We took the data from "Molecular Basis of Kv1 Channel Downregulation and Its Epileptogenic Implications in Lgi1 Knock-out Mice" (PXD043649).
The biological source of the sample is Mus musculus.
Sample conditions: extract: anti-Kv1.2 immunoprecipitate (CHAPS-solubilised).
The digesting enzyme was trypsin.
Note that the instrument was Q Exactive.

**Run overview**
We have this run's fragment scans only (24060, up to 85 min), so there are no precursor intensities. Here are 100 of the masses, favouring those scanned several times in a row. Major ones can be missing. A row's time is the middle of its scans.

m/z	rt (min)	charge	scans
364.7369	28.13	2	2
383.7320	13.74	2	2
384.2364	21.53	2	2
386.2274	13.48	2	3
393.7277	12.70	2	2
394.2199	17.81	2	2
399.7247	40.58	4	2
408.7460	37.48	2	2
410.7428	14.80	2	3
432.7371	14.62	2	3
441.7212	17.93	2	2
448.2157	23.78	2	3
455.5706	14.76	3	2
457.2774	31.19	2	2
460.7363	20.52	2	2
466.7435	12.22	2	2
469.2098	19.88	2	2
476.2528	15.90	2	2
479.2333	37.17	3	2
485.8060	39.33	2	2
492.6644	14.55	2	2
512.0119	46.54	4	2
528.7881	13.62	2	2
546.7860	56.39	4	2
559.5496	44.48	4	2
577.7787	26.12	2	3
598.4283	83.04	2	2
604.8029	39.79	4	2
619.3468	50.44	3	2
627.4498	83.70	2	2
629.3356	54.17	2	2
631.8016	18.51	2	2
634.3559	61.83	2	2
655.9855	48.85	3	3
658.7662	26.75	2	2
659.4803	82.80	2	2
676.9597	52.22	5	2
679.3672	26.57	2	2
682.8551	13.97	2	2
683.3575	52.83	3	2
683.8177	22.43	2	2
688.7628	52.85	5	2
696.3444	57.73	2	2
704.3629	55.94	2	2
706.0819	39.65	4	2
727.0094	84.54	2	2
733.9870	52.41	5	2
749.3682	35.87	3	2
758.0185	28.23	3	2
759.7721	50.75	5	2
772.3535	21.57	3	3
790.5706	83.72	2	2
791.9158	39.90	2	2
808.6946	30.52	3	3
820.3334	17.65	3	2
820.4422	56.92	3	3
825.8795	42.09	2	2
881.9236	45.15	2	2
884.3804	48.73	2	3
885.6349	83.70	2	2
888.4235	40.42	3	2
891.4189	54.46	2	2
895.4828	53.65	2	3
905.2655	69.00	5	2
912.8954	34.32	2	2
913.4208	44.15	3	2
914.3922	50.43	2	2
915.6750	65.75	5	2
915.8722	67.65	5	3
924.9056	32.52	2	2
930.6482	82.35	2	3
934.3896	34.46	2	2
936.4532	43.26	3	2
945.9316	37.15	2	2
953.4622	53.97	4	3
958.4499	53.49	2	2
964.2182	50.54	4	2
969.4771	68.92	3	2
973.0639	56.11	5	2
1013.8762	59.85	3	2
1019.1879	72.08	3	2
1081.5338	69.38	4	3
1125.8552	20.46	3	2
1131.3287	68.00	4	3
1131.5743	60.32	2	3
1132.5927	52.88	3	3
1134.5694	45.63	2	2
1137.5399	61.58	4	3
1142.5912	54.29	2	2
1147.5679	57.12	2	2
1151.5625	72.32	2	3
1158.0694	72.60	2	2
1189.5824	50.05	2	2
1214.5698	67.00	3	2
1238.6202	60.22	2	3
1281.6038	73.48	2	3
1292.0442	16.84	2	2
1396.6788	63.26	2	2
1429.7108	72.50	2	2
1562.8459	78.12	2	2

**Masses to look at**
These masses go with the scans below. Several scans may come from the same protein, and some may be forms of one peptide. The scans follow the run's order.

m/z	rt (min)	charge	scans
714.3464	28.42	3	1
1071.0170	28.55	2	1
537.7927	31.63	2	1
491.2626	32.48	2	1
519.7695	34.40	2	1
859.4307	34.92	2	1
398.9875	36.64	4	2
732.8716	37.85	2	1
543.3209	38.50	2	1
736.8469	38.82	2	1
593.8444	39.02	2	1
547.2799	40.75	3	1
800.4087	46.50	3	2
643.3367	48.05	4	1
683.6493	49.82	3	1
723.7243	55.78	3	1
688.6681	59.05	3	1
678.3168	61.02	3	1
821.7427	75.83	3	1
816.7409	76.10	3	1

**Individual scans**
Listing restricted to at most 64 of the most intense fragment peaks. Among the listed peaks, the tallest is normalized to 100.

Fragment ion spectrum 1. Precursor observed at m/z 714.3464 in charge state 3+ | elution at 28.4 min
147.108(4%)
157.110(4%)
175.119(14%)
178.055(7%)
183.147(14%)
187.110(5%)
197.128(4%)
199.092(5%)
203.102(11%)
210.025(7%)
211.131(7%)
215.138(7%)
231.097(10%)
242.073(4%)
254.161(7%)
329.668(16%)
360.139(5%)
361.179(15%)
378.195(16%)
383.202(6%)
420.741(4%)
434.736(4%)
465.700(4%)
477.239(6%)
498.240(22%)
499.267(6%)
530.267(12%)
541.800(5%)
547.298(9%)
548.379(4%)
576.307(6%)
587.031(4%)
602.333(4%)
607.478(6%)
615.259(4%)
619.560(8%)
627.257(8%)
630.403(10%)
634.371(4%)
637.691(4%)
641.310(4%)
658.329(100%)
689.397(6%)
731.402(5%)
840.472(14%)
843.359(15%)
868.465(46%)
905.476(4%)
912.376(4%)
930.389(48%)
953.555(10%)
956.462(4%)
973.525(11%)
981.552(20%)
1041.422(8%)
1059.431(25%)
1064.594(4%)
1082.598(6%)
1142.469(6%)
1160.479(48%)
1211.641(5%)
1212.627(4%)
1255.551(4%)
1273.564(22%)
Annotation: {"y1": 175.12, "internal-LT-H2O": 197.13, "internal-TE-CO": 203.10, "internal-LT": 215.14, "internal-TE": 231.10, "b2": 254.16, "b5²⁺": 329.67, "y3": 361.18, "b6²⁺": 378.20, "b3": 383.20, "b7²⁺": 434.74, "y8²⁺": 465.70, "y4": 498.24, "b4": 530.27, "b9²⁺": 541.80, "b5": 658.33, "a7": 840.47, "y7": 843.36, "b7": 868.47, "y8-H2O": 912.38, "y8": 930.39, "a8": 953.56, "b8": 981.55, "y9-H2O": 1041.42, "y9": 1059.43, "b9-H2O": 1064.59, "b9": 1082.60, "y10-H2O": 1142.47, "y10": 1160.48, "b10": 1211.64, "y11-H2O": 1255.55, "y11": 1273.56}
Plausible peptides:
- RPEFQPLLTESESEHGER - firm
Protein: EPM2A-interacting protein 1 (Epm2aip1, Q8VEH5)

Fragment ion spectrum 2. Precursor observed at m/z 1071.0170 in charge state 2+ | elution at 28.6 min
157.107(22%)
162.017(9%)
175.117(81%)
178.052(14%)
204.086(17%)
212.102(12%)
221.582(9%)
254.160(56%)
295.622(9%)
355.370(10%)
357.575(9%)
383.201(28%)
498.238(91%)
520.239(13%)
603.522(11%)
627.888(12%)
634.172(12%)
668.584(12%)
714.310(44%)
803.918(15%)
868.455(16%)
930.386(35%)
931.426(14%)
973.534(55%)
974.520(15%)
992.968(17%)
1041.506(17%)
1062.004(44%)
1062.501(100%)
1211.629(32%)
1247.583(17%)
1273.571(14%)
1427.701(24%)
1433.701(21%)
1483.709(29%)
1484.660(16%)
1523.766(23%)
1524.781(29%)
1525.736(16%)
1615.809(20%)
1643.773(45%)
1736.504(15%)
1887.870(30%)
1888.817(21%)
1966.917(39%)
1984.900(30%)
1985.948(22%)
The same neutral mass as scan 1, in a different charge state and at about the same time. Recurring here: that scan's b2, b3, b7, b10, y1, y4, y8 and y11.
Annotation: {"y1-H2O": 157.11, "y1": 175.12, "b2": 254.16, "b3": 383.20, "y4": 498.24, "y6": 714.31, "b7": 868.46, "y8": 930.39, "y17²⁺": 992.97, "parent-H2O²⁺": 1062.00, "parent-NH3²⁺": 1062.50, "b10": 1211.63, "y11": 1273.57, "b12": 1427.70, "y13": 1483.71, "b14": 1643.77, "y16": 1887.87, "b17": 1966.92, "y17": 1984.90}
Plausible peptides:
- RPEFQPLLTESESEHGER - firm
Protein: EPM2A-interacting protein 1 (Epm2aip1, Q8VEH5)

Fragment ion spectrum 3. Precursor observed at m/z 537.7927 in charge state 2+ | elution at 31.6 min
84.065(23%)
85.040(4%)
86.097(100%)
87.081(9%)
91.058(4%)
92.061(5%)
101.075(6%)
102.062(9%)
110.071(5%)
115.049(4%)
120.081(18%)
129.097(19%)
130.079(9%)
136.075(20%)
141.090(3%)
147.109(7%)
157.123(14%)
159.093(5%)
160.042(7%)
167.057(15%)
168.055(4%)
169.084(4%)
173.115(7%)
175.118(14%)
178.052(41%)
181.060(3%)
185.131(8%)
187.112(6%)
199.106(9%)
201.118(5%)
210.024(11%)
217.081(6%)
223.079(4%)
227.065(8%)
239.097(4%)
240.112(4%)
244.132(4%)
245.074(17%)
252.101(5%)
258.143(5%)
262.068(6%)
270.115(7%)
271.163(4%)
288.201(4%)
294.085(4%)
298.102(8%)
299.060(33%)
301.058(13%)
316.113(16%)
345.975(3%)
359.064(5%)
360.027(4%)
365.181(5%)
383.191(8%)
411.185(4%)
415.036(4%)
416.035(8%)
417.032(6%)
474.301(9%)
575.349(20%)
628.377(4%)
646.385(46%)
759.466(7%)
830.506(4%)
Annotation: {"immonium L/I": 86.10, "y1": 175.12, "y2": 288.20, "b2-H2O": 298.10, "b2": 316.11, "b3-H2O": 411.19, "y4": 575.35, "y5": 646.39, "y6": 759.47}
Plausible peptides:
- EE(+57.02)LARMLR - tentative
- E(+57.02)ELARMLR - speculative
Same sequence; the site is what is uncertain.

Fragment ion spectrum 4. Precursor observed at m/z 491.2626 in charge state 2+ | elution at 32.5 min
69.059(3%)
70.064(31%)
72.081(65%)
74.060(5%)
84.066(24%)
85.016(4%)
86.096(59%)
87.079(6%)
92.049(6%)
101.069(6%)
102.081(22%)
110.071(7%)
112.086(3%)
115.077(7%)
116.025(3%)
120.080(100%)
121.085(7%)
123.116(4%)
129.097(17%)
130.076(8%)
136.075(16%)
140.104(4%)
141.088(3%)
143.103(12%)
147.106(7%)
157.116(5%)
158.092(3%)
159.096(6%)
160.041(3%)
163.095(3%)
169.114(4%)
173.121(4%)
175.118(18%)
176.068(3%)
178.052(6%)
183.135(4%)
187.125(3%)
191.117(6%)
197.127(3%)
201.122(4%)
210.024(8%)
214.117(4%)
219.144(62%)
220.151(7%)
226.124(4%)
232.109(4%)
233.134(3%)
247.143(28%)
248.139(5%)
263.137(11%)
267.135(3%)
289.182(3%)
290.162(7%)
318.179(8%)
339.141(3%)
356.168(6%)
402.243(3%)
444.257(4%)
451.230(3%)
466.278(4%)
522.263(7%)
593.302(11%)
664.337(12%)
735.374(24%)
Annotation: {"immonium V": 72.08, "immonium R-NH3": 112.09, "immonium F": 120.08, "immonium F+i": 121.09, "y1-NH3": 158.09, "y1": 175.12, "internal-AAA": 214.12, "b2": 247.14, "b3": 318.18, "y3": 451.23, "y4": 522.26, "y5": 593.30, "y6": 664.34, "y7": 735.37}
Plausible peptides:
- VFAAAAFER - firm
Protein: EPM2A-interacting protein 1 (Epm2aip1, Q8VEH5)

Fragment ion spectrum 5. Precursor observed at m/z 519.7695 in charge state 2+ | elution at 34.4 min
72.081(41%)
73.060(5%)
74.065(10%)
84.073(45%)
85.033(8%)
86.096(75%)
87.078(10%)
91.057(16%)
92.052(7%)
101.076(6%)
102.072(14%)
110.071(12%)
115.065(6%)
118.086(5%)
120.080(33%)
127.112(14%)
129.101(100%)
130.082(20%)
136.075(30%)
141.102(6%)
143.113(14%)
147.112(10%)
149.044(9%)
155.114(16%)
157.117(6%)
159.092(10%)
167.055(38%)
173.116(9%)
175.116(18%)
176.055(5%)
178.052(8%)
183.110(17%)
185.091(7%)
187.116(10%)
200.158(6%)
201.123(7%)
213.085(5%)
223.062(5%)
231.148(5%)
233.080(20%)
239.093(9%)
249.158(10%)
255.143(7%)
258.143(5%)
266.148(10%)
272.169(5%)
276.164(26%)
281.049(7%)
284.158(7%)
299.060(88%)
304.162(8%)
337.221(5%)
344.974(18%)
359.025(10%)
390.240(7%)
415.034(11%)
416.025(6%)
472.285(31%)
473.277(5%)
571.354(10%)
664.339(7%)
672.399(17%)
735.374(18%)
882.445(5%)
Annotation: {"immonium V": 72.08, "immonium F": 120.08, "a1": 129.10, "y1": 175.12, "a2": 276.16, "b2": 304.16, "y6": 664.34, "b7": 735.37, "y8": 882.45}
Plausible peptides:
- (+57.02)-VFAAAAFER - tentative
Protein: EPM2A-interacting protein 1 (Epm2aip1, Q8VEH5), if the peptide is right

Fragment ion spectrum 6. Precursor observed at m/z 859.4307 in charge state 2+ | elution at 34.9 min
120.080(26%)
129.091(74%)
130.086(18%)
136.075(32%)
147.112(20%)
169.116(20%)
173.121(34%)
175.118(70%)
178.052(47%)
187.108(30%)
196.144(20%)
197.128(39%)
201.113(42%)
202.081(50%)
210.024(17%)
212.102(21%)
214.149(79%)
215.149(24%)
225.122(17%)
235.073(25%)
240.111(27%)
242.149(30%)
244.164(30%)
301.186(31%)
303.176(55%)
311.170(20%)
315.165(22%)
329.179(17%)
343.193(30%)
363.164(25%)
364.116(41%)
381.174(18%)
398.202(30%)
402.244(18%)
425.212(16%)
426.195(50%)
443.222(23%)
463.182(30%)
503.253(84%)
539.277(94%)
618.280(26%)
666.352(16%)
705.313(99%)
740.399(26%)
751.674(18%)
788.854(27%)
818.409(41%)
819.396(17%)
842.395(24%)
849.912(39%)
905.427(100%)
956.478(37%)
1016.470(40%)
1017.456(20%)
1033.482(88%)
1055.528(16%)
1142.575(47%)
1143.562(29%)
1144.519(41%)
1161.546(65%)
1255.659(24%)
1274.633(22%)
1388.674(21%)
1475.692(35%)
Annotation: {"y1": 175.12, "b2": 235.07, "b3": 364.12, "b4": 463.18, "y7-NH3": 666.35, "y8": 740.40, "y10": 956.48, "b10-H2O": 1017.46, "y12": 1142.58, "y13": 1255.66}
Plausible peptides:
- SM(+15.99)EVLSVTDGGSPVPAR - good
Protein: Serine/threonine-protein kinase BRSK2 (Brsk2, Q69Z98)
Looks chimeric with: QISNLQQSISDAEQR [z=2] - b2 242.15, y2 303.18, b3 329.18, b4 443.22, y4 503.25, y5 618.28, y6 705.31, y8 905.43, y9 1033.48, y10 1161.55, y11 1274.63, y12 1388.67, y13 1475.69

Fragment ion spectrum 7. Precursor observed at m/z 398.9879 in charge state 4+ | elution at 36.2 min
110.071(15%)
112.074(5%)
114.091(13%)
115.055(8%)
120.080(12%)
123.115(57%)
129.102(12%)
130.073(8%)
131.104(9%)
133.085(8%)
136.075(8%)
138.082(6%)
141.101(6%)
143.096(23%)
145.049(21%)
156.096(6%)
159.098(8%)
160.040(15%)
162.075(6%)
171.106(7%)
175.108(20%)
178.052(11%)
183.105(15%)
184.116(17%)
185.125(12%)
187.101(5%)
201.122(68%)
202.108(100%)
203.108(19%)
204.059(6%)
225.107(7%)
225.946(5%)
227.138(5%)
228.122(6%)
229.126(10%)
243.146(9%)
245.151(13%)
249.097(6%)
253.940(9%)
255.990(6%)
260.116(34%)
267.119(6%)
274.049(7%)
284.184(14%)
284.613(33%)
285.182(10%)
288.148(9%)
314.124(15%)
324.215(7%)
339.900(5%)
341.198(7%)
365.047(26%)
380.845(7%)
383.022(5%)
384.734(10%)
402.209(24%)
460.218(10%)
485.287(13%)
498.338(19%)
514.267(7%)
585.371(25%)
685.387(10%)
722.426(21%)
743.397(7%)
Annotation: {"immonium H": 110.07, "y1-H2O": 129.10, "b5²⁺": 284.18}
Plausible peptides:
- LPSRIHMQLIKEK - tentative
Protein: RIIa domain-containing protein 1 (Riiad1, Q3KNY5), if the peptide is right

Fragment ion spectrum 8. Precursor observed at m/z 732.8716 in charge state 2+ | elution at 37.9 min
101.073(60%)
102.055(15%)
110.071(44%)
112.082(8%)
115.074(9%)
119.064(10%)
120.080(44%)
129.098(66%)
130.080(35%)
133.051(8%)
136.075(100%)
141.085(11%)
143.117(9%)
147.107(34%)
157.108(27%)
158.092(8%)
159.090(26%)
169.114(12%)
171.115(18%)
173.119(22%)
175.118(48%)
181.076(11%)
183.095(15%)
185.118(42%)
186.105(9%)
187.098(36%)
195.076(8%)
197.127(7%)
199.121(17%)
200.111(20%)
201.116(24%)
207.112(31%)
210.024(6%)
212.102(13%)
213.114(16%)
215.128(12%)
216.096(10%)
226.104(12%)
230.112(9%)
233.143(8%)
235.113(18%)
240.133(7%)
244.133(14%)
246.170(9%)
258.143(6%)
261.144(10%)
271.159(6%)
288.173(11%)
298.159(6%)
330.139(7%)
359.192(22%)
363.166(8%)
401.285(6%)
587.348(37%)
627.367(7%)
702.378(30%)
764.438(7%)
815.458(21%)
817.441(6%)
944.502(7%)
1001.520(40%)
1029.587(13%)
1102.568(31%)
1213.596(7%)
Annotation: {"immonium E": 102.06, "immonium Y": 136.08, "y1-H2O": 157.11, "y1-NH3": 158.09, "y1": 175.12, "a2": 207.11, "b3": 363.17, "y3": 401.29, "y5": 587.35, "y6": 702.38, "y7": 815.46, "y8": 944.50, "y9": 1001.52, "y10": 1102.57, "y11-NH3": 1213.60}
Plausible peptides:
- YAQTGEIDGELLR - firm
Protein: Microtubule cross-linking factor 3 (Mtcl3, Q6NZL0)

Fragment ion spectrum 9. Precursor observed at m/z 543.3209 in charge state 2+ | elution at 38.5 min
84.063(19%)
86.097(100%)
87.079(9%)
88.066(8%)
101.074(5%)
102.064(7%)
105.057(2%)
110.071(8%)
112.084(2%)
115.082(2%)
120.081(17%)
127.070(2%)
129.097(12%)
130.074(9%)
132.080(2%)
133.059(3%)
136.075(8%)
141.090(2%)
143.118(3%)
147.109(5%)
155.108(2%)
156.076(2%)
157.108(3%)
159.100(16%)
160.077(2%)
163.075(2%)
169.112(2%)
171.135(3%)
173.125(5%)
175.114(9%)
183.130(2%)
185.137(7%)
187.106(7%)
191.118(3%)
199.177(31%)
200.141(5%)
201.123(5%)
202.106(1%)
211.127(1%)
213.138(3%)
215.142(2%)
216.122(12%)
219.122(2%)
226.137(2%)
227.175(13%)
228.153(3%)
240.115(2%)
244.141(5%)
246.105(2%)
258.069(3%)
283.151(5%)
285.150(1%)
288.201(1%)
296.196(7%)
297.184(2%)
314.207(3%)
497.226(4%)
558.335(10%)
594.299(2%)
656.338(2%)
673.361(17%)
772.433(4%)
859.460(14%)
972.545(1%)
Annotation: {"immonium L/I": 86.10, "y1-H2O": 157.11, "internal-SV": 187.11, "internal-LS": 201.12, "b2": 227.18, "y2": 288.20, "b3-H2O": 296.20, "b3": 314.21, "y5": 558.34, "y6-NH3": 656.34, "y6": 673.36, "y7": 772.43, "y8": 859.46, "y9": 972.55}
Plausible peptides:
- ILSVN(+0.98)GVNLR - firm
Protein: Disks large homolog 3 (Dlg3, P70175)

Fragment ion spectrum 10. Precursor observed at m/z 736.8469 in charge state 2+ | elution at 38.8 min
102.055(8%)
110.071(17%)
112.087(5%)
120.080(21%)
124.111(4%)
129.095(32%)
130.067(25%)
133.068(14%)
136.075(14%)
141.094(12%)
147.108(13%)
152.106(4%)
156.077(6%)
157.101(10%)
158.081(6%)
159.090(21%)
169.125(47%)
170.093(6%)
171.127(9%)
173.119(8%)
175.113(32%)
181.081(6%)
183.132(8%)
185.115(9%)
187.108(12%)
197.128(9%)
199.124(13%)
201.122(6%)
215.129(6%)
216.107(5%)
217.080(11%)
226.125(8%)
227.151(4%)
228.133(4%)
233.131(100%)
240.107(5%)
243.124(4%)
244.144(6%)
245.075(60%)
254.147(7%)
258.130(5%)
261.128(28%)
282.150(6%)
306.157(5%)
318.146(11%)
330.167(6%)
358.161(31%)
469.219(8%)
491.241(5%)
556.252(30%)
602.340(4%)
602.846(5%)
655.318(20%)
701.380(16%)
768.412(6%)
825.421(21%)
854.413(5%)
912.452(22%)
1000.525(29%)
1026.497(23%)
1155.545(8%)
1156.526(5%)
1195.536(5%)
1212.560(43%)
Annotation: {"immonium E": 102.06, "immonium R-NH3": 112.09, "immonium Y": 136.08, "b2-CH4SO": 197.13, "a2": 233.13, "b3-CH4SO": 254.15, "b2": 261.13, "y2": 306.16, "b3": 318.15, "y3": 469.22, "y4": 556.25, "y5": 655.32, "y7": 825.42, "y8": 912.45, "y9": 1026.50, "y10": 1155.55, "y11-NH3": 1195.54, "y11": 1212.56}
Plausible peptides:
- M(+15.99)IGENSGLVSYMR - firm
Protein: EPM2A-interacting protein 1 (Epm2aip1, Q8VEH5)

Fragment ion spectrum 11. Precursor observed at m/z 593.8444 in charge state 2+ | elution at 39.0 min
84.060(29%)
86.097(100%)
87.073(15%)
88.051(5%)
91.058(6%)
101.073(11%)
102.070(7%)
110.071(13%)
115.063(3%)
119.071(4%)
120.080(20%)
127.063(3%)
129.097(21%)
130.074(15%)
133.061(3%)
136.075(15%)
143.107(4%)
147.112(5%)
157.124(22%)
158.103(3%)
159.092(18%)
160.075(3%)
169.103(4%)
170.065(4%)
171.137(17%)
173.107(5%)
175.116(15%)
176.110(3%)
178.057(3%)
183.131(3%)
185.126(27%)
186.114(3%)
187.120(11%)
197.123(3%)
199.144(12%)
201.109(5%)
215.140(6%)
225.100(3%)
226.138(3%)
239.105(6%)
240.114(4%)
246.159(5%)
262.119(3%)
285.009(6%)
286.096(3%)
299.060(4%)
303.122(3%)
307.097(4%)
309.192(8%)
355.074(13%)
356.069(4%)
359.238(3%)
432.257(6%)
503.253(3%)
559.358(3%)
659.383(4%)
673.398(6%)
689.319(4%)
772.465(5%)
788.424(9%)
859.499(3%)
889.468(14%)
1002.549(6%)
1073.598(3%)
Annotation: {"immonium L/I": 86.10, "y1": 175.12, "b2": 185.13, "y2": 246.16, "y3": 359.24, "y5": 559.36, "y6": 673.40, "y7": 788.42, "y8": 889.47, "y9": 1002.55, "y10": 1073.60}
Plausible peptides:
- IALTDNSLIAR - firm
Protein: Large ribosomal subunit protein uL30 (Rpl7, P14148)

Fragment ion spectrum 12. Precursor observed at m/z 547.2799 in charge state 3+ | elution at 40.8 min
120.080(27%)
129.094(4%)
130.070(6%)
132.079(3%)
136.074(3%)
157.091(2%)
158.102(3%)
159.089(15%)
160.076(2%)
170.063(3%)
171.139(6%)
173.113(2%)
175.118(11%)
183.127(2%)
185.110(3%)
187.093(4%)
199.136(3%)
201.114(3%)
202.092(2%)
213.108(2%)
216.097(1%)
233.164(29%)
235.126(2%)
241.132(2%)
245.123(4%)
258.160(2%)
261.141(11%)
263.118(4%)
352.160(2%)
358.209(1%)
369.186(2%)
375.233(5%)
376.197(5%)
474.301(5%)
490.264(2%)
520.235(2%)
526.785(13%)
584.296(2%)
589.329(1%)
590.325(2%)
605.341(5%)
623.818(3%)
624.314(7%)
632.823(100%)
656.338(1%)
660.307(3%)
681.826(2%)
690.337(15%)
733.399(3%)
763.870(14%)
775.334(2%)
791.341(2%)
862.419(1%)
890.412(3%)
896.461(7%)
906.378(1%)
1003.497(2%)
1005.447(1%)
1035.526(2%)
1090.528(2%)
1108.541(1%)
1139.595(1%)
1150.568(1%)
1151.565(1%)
Annotation: {"immonium F": 120.08, "immonium Y": 136.07, "y1": 175.12, "a2": 233.16, "y2-NH3": 245.12, "y3-NH3": 358.21, "internal-PDR": 369.19, "y3": 375.23, "y4": 474.30, "y8²⁺": 526.79, "y9²⁺": 584.30, "y5": 605.34, "y10-H2O²⁺": 623.82, "y10-NH3²⁺": 624.31, "y10²⁺": 632.82, "internal-PDRYQ": 660.31, "y11-NH3²⁺": 681.83, "y11²⁺": 690.34, "y6": 733.40, "y12²⁺": 763.87, "internal-PDRYQM": 791.34, "y7": 896.46, "y8-NH3": 1035.53, "y9-NH3": 1150.57, "y9-NH3+i": 1151.57}
Plausible peptides:
- IFDPDRYQMVISR - firm
Protein: EPM2A-interacting protein 1 (Epm2aip1, Q8VEH5)

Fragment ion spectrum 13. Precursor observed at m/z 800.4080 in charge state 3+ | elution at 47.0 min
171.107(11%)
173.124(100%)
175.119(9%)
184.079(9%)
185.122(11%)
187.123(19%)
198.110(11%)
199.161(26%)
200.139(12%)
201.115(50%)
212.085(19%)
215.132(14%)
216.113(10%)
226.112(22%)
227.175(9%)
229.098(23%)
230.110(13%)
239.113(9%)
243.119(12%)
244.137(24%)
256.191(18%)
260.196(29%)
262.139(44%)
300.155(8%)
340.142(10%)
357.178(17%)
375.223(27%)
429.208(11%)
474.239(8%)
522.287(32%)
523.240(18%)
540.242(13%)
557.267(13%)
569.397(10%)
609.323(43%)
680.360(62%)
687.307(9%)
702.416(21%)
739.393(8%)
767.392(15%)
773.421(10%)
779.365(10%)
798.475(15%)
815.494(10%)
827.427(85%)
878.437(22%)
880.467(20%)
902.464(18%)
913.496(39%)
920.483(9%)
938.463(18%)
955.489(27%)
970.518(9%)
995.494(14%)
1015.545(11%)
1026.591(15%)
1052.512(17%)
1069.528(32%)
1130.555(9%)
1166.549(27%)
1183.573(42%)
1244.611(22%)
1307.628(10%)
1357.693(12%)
Annotation: {"b2": 230.11, "y2": 262.14, "y3": 375.22, "internal-SLNN": 429.21, "y4": 522.29, "y5": 609.32, "y6": 680.36, "y7": 827.43, "b16²⁺": 938.46, "y8": 955.49, "y9": 1069.53, "y10-NH3": 1166.55, "y10": 1183.57}
Plausible peptides:
- TQETREIRSLNNQFASFIDK picked at isotope +2 - good
Protein: Keratin 78 (Krt78, E9Q0F0) (or a close relative), a common contaminant

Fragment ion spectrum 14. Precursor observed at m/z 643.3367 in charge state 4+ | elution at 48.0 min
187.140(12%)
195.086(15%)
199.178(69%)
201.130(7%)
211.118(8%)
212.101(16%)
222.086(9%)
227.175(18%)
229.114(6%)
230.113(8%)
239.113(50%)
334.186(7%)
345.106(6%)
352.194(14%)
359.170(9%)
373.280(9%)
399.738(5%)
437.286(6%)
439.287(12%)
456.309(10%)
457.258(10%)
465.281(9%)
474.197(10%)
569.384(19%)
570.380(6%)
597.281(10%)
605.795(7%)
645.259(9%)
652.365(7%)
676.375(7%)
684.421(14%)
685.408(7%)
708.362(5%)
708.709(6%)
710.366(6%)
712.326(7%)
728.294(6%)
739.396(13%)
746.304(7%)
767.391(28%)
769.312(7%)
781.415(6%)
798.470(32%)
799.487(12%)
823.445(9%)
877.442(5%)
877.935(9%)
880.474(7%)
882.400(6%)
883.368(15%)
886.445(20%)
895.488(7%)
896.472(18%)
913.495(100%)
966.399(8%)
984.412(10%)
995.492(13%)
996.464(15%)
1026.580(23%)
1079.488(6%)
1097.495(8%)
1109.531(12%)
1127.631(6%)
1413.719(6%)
Annotation: nothing assigned
Plausible peptides: no confident match

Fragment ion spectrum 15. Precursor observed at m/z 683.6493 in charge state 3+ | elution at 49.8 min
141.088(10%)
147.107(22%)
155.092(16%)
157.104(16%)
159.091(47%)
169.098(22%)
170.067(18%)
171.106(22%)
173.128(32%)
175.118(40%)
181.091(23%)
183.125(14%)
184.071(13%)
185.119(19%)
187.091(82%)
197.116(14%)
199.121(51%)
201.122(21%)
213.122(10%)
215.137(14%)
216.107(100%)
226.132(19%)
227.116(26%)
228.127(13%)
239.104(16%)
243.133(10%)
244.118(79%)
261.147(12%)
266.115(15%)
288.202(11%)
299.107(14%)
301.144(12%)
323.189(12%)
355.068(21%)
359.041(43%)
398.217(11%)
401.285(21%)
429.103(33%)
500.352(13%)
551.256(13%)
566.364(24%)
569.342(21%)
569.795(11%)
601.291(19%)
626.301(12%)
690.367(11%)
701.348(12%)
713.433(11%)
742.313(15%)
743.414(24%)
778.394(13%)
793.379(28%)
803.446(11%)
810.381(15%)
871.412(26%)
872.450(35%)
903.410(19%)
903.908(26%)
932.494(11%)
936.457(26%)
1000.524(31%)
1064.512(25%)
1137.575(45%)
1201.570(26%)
Annotation: {"immonium W": 159.09, "y1": 175.12, "y2": 288.20, "y3": 401.29, "y4": 500.35, "y9²⁺": 601.29, "y13²⁺": 810.38, "y15-CH4SO²⁺": 871.41, "y15²⁺": 903.41, "y15²⁺+i": 903.91, "y7": 936.46, "y8-CH4SO": 1000.52, "y8": 1064.51, "y9-CH4SO": 1137.58, "y9": 1201.57}
Plausible peptides:
- GWGEGDFVHQC(+57.02)M(+15.99)EVLLR - firm
Protein: EPM2A-interacting protein 1 (Epm2aip1, Q8VEH5)

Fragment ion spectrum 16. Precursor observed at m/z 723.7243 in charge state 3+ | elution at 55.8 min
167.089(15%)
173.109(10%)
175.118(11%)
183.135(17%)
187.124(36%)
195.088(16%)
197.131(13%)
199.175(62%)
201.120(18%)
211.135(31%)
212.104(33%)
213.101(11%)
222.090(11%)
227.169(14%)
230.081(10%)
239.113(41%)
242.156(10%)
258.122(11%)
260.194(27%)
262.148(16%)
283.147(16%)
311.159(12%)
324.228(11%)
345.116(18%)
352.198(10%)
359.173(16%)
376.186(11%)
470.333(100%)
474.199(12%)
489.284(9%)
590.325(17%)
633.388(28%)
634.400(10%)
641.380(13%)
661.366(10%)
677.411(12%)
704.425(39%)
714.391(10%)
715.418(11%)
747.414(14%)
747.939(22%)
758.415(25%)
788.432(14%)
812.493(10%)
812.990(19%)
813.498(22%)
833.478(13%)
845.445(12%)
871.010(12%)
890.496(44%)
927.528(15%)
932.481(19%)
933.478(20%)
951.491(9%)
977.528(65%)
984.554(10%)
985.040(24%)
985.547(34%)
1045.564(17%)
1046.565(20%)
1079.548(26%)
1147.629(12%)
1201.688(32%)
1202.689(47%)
Annotation: {"y2": 260.19, "internal-PII": 324.23, "y4": 470.33, "y5": 633.39, "y6": 704.43, "b7": 788.43, "y7": 833.48, "y8": 890.50, "b8-H2O": 933.48, "b8": 951.49, "y9": 977.53, "b10": 1079.55, "y11": 1147.63}
Plausible peptides:
- VKDLGQFYAGLSGEAYPIIK - firm
Protein: EPM2A-interacting protein 1 (Epm2aip1, Q8VEH5)

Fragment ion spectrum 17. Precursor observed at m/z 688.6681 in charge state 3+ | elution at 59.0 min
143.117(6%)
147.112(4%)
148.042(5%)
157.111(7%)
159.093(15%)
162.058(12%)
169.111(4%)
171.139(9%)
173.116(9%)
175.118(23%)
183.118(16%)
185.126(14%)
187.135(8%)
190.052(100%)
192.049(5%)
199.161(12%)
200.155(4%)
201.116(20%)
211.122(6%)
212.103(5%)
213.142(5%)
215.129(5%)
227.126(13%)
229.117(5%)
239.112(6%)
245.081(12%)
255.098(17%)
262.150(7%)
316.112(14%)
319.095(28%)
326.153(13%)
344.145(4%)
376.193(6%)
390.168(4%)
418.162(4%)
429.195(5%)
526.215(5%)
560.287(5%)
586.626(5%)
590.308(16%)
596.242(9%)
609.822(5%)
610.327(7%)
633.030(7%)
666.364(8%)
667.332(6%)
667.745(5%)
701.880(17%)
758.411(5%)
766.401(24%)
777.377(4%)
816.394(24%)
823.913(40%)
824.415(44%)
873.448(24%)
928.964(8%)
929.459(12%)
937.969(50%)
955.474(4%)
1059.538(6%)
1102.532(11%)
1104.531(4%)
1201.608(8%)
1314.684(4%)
Annotation: {"immonium W": 159.09, "a1": 162.06, "y1": 175.12, "internal-AL": 185.13, "b1": 190.05, "internal-EV": 229.12, "b2-CH4SO": 255.10, "internal-DEA": 316.11, "b2": 319.10, "internal-EVD": 344.15, "a3": 390.17, "b3": 418.16, "internal-DEAL": 429.20, "y8²⁺": 560.29, "y9²⁺": 609.82, "y9²⁺+i": 610.33, "y10²⁺": 666.36, "parent-CH4SO³⁺": 667.33, "y11²⁺": 701.88, "y12²⁺": 766.40, "y6": 816.39, "y13²⁺": 823.91, "y13²⁺+i": 824.42, "y14²⁺": 873.45, "y15-H2O²⁺": 928.96, "y15-NH3²⁺": 929.46, "y15²⁺": 937.97, "y7-NH3": 955.47, "y8-NH3": 1102.53, "y9-NH3": 1201.61, "y10-NH3": 1314.68}
Plausible peptides:
- (+42.01)-M(+15.99)EVDEALVFRPEWTQR - good
Protein: EPM2A-interacting protein 1 (Epm2aip1, Q8VEH5)

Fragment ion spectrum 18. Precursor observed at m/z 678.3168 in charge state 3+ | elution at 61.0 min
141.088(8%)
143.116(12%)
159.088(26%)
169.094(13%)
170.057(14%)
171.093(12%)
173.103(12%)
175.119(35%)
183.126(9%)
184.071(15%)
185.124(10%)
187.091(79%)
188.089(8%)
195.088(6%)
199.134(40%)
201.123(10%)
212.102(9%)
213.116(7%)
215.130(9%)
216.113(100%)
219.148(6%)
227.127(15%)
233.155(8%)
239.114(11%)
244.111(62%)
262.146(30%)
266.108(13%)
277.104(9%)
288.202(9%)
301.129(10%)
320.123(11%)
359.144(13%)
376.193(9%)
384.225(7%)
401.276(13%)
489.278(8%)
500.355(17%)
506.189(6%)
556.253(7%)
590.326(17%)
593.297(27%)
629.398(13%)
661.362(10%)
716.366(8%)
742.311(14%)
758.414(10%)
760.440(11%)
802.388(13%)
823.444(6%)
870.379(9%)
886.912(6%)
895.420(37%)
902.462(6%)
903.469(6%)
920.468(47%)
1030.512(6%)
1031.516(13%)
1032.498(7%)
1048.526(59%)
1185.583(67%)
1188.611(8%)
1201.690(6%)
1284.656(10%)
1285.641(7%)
Against scan 15, the neutral mass is about 16.00 Da lighter. Recurring here: that scan's y1, y2 and y4. Shifted by that mass, divided by the ion's charge: scan 15's y7 to 920.47, y8 to 1048.53, y9 to 1185.58, y9²⁺ to 593.30, y13²⁺ to 802.39.
Annotation: {"y1": 175.12, "a2": 216.11, "b2": 244.11, "y2": 288.20, "b3": 301.13, "internal-GDF": 320.12, "y4": 500.36, "y9²⁺": 593.30, "y5": 629.40, "y11²⁺": 716.37, "y6": 760.44, "y13²⁺": 802.39, "y15-NH3²⁺": 886.91, "y15²⁺": 895.42, "y7-H2O": 902.46, "y7-H2O+i": 903.47, "y7": 920.47, "y8-H2O": 1030.51, "y8": 1048.53, "y9": 1185.58, "y10": 1284.66}
Plausible peptides:
- GWGEGDFVHQC(+57.02)MEVLLR - firm
Protein: EPM2A-interacting protein 1 (Epm2aip1, Q8VEH5)

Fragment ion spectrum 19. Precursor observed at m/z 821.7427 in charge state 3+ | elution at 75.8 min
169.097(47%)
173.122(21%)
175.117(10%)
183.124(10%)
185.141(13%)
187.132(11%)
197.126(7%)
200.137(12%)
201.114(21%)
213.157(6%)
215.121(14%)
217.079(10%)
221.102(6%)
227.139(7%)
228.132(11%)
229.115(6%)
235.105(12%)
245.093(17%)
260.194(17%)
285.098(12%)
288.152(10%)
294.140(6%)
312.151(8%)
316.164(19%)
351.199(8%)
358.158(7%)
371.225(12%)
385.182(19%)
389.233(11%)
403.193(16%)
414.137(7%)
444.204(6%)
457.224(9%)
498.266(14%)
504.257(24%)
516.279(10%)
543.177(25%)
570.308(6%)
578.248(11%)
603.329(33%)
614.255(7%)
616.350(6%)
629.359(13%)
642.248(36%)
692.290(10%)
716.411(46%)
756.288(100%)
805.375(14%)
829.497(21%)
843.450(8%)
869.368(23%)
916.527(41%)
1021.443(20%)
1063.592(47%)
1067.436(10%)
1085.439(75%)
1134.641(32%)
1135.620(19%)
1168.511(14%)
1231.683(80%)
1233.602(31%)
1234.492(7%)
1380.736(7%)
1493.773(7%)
Annotation: {"internal-PA": 169.10, "internal-NL-CO": 200.14, "internal-IV": 213.16, "internal-TD": 217.08, "b2-CH4SO": 221.10, "internal-NL": 228.13, "internal-EV": 229.12, "internal-FS": 235.11, "y2": 260.19, "b2": 285.10, "internal-FPA": 316.16, "internal-EEV": 358.16, "y3-H2O": 371.23, "y3": 389.23, "internal-PAFS": 403.19, "b3": 414.14, "internal-NLTD": 444.20, "internal-IVDE": 457.22, "y4": 504.26, "internal-PAFSI": 516.28, "b4": 543.18, "b5-CH4SO": 578.25, "y5": 603.33, "a5": 614.26, "y11²⁺": 616.35, "internal-PAFSII": 629.36, "b5": 642.25, "b12-NH3²⁺": 692.29, "y6": 716.41, "b6": 756.29, "b7-CH4SO": 805.38, "y7": 829.50, "b7": 869.37, "y8": 916.53, "b9-CH4SO": 1021.44, "y9": 1063.59, "b9-H2O": 1067.44, "b9": 1085.44, "y10": 1134.64, "b10-CH4SO": 1168.51, "y11": 1231.68, "y13": 1493.77}
Plausible peptides:
- HM(+15.99)EEVNLTDFPAFSIIVDELK - firm
Protein: EPM2A-interacting protein 1 (Epm2aip1, Q8VEH5)

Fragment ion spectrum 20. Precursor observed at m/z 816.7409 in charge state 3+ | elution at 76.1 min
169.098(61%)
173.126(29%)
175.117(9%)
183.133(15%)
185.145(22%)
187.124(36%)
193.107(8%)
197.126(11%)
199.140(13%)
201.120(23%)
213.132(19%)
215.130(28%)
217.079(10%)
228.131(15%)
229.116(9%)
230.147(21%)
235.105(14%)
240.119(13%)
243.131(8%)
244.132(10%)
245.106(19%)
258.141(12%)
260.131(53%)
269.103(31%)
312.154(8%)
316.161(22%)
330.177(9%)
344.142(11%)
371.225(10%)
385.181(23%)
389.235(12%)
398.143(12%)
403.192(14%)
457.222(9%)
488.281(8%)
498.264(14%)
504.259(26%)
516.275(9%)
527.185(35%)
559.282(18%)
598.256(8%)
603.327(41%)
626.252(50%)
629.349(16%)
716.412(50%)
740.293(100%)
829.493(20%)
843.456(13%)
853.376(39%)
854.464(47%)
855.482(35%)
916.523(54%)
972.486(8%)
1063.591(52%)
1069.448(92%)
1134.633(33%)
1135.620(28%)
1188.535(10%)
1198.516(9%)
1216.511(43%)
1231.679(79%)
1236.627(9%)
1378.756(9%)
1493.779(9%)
Annotation: {"internal-SI-CO": 173.13, "internal-SI": 201.12, "internal-TD": 217.08, "internal-NL": 228.13, "internal-EV": 229.12, "internal-FS": 235.11, "internal-EL": 243.13, "b2": 269.10, "internal-FPA": 316.16, "internal-VDE": 344.14, "y3-H2O": 371.23, "y3": 389.24, "b3": 398.14, "internal-PAFS": 403.19, "internal-IVDE": 457.22, "y4": 504.26, "internal-PAFSI": 516.28, "b4": 527.19, "a5": 598.26, "y5": 603.33, "b5": 626.25, "y6": 716.41, "b6": 740.29, "y7": 829.49, "b7": 853.38, "y8": 916.52, "y9": 1063.59, "b9": 1069.45, "y10": 1134.63, "b10-H2O": 1198.52, "b10": 1216.51, "y11": 1231.68, "y12": 1378.76, "y13": 1493.78}
Plausible peptides:
- HMEEVNLTDFPAFSIIVDELK picked at isotope +1 - firm
Protein: EPM2A-interacting protein 1 (Epm2aip1, Q8VEH5)

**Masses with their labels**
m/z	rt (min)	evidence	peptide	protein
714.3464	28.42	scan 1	RPEFQPLLTESESEHGER	Epm2aip1
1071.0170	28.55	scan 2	RPEFQPLLTESESEHGER	Epm2aip1
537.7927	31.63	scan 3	EE(+57.02)LARMLR (only a guess)	-
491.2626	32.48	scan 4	VFAAAAFER	Epm2aip1
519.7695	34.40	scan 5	(+57.02)-VFAAAAFER (only a guess)	Epm2aip1, if the peptide is right
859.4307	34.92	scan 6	SM(+15.99)EVLSVTDGGSPVPAR	Brsk2
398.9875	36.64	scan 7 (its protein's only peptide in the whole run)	LPSRIHMQLIKEK (uncertain)	Riiad1, if the peptide is right (rests on one peptide)
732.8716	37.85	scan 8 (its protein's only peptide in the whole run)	YAQTGEIDGELLR	Mtcl3 (rests on one peptide)
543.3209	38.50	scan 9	ILSVN(+0.98)GVNLR	Dlg3
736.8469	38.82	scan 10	M(+15.99)IGENSGLVSYMR	Epm2aip1
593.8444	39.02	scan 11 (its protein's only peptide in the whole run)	IALTDNSLIAR	Rpl7 (rests on one peptide)
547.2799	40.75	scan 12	IFDPDRYQMVISR	Epm2aip1
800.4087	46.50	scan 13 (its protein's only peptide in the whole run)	TQETREIRSLNNQFASFIDK picked at isotope +2	Krt78 (or a close relative), a contaminant (rests on one peptide)
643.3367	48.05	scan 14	unlabelled	-
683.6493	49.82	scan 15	GWGEGDFVHQC(+57.02)M(+15.99)EVLLR	Epm2aip1
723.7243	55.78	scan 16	VKDLGQFYAGLSGEAYPIIK	Epm2aip1
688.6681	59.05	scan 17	(+42.01)-M(+15.99)EVDEALVFRPEWTQR	Epm2aip1
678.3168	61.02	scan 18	GWGEGDFVHQC(+57.02)MEVLLR	Epm2aip1
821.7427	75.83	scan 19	HM(+15.99)EEVNLTDFPAFSIIVDELK	Epm2aip1
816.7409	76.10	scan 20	HMEEVNLTDFPAFSIIVDELK picked at isotope +1	Epm2aip1

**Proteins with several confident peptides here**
- Scans 1, 2, 4, 10, 12, 15, 16, 17, 18, 19 and 20: 8 peptides of EPM2A-interacting protein 1 (Epm2aip1, Q8VEH5). These scans cover residues 10-25, 115-131, 253-265, 316-333, 404-412, 426-446, 455-467 and 523-542 of its 606 residues. Scan 5 may belong here too.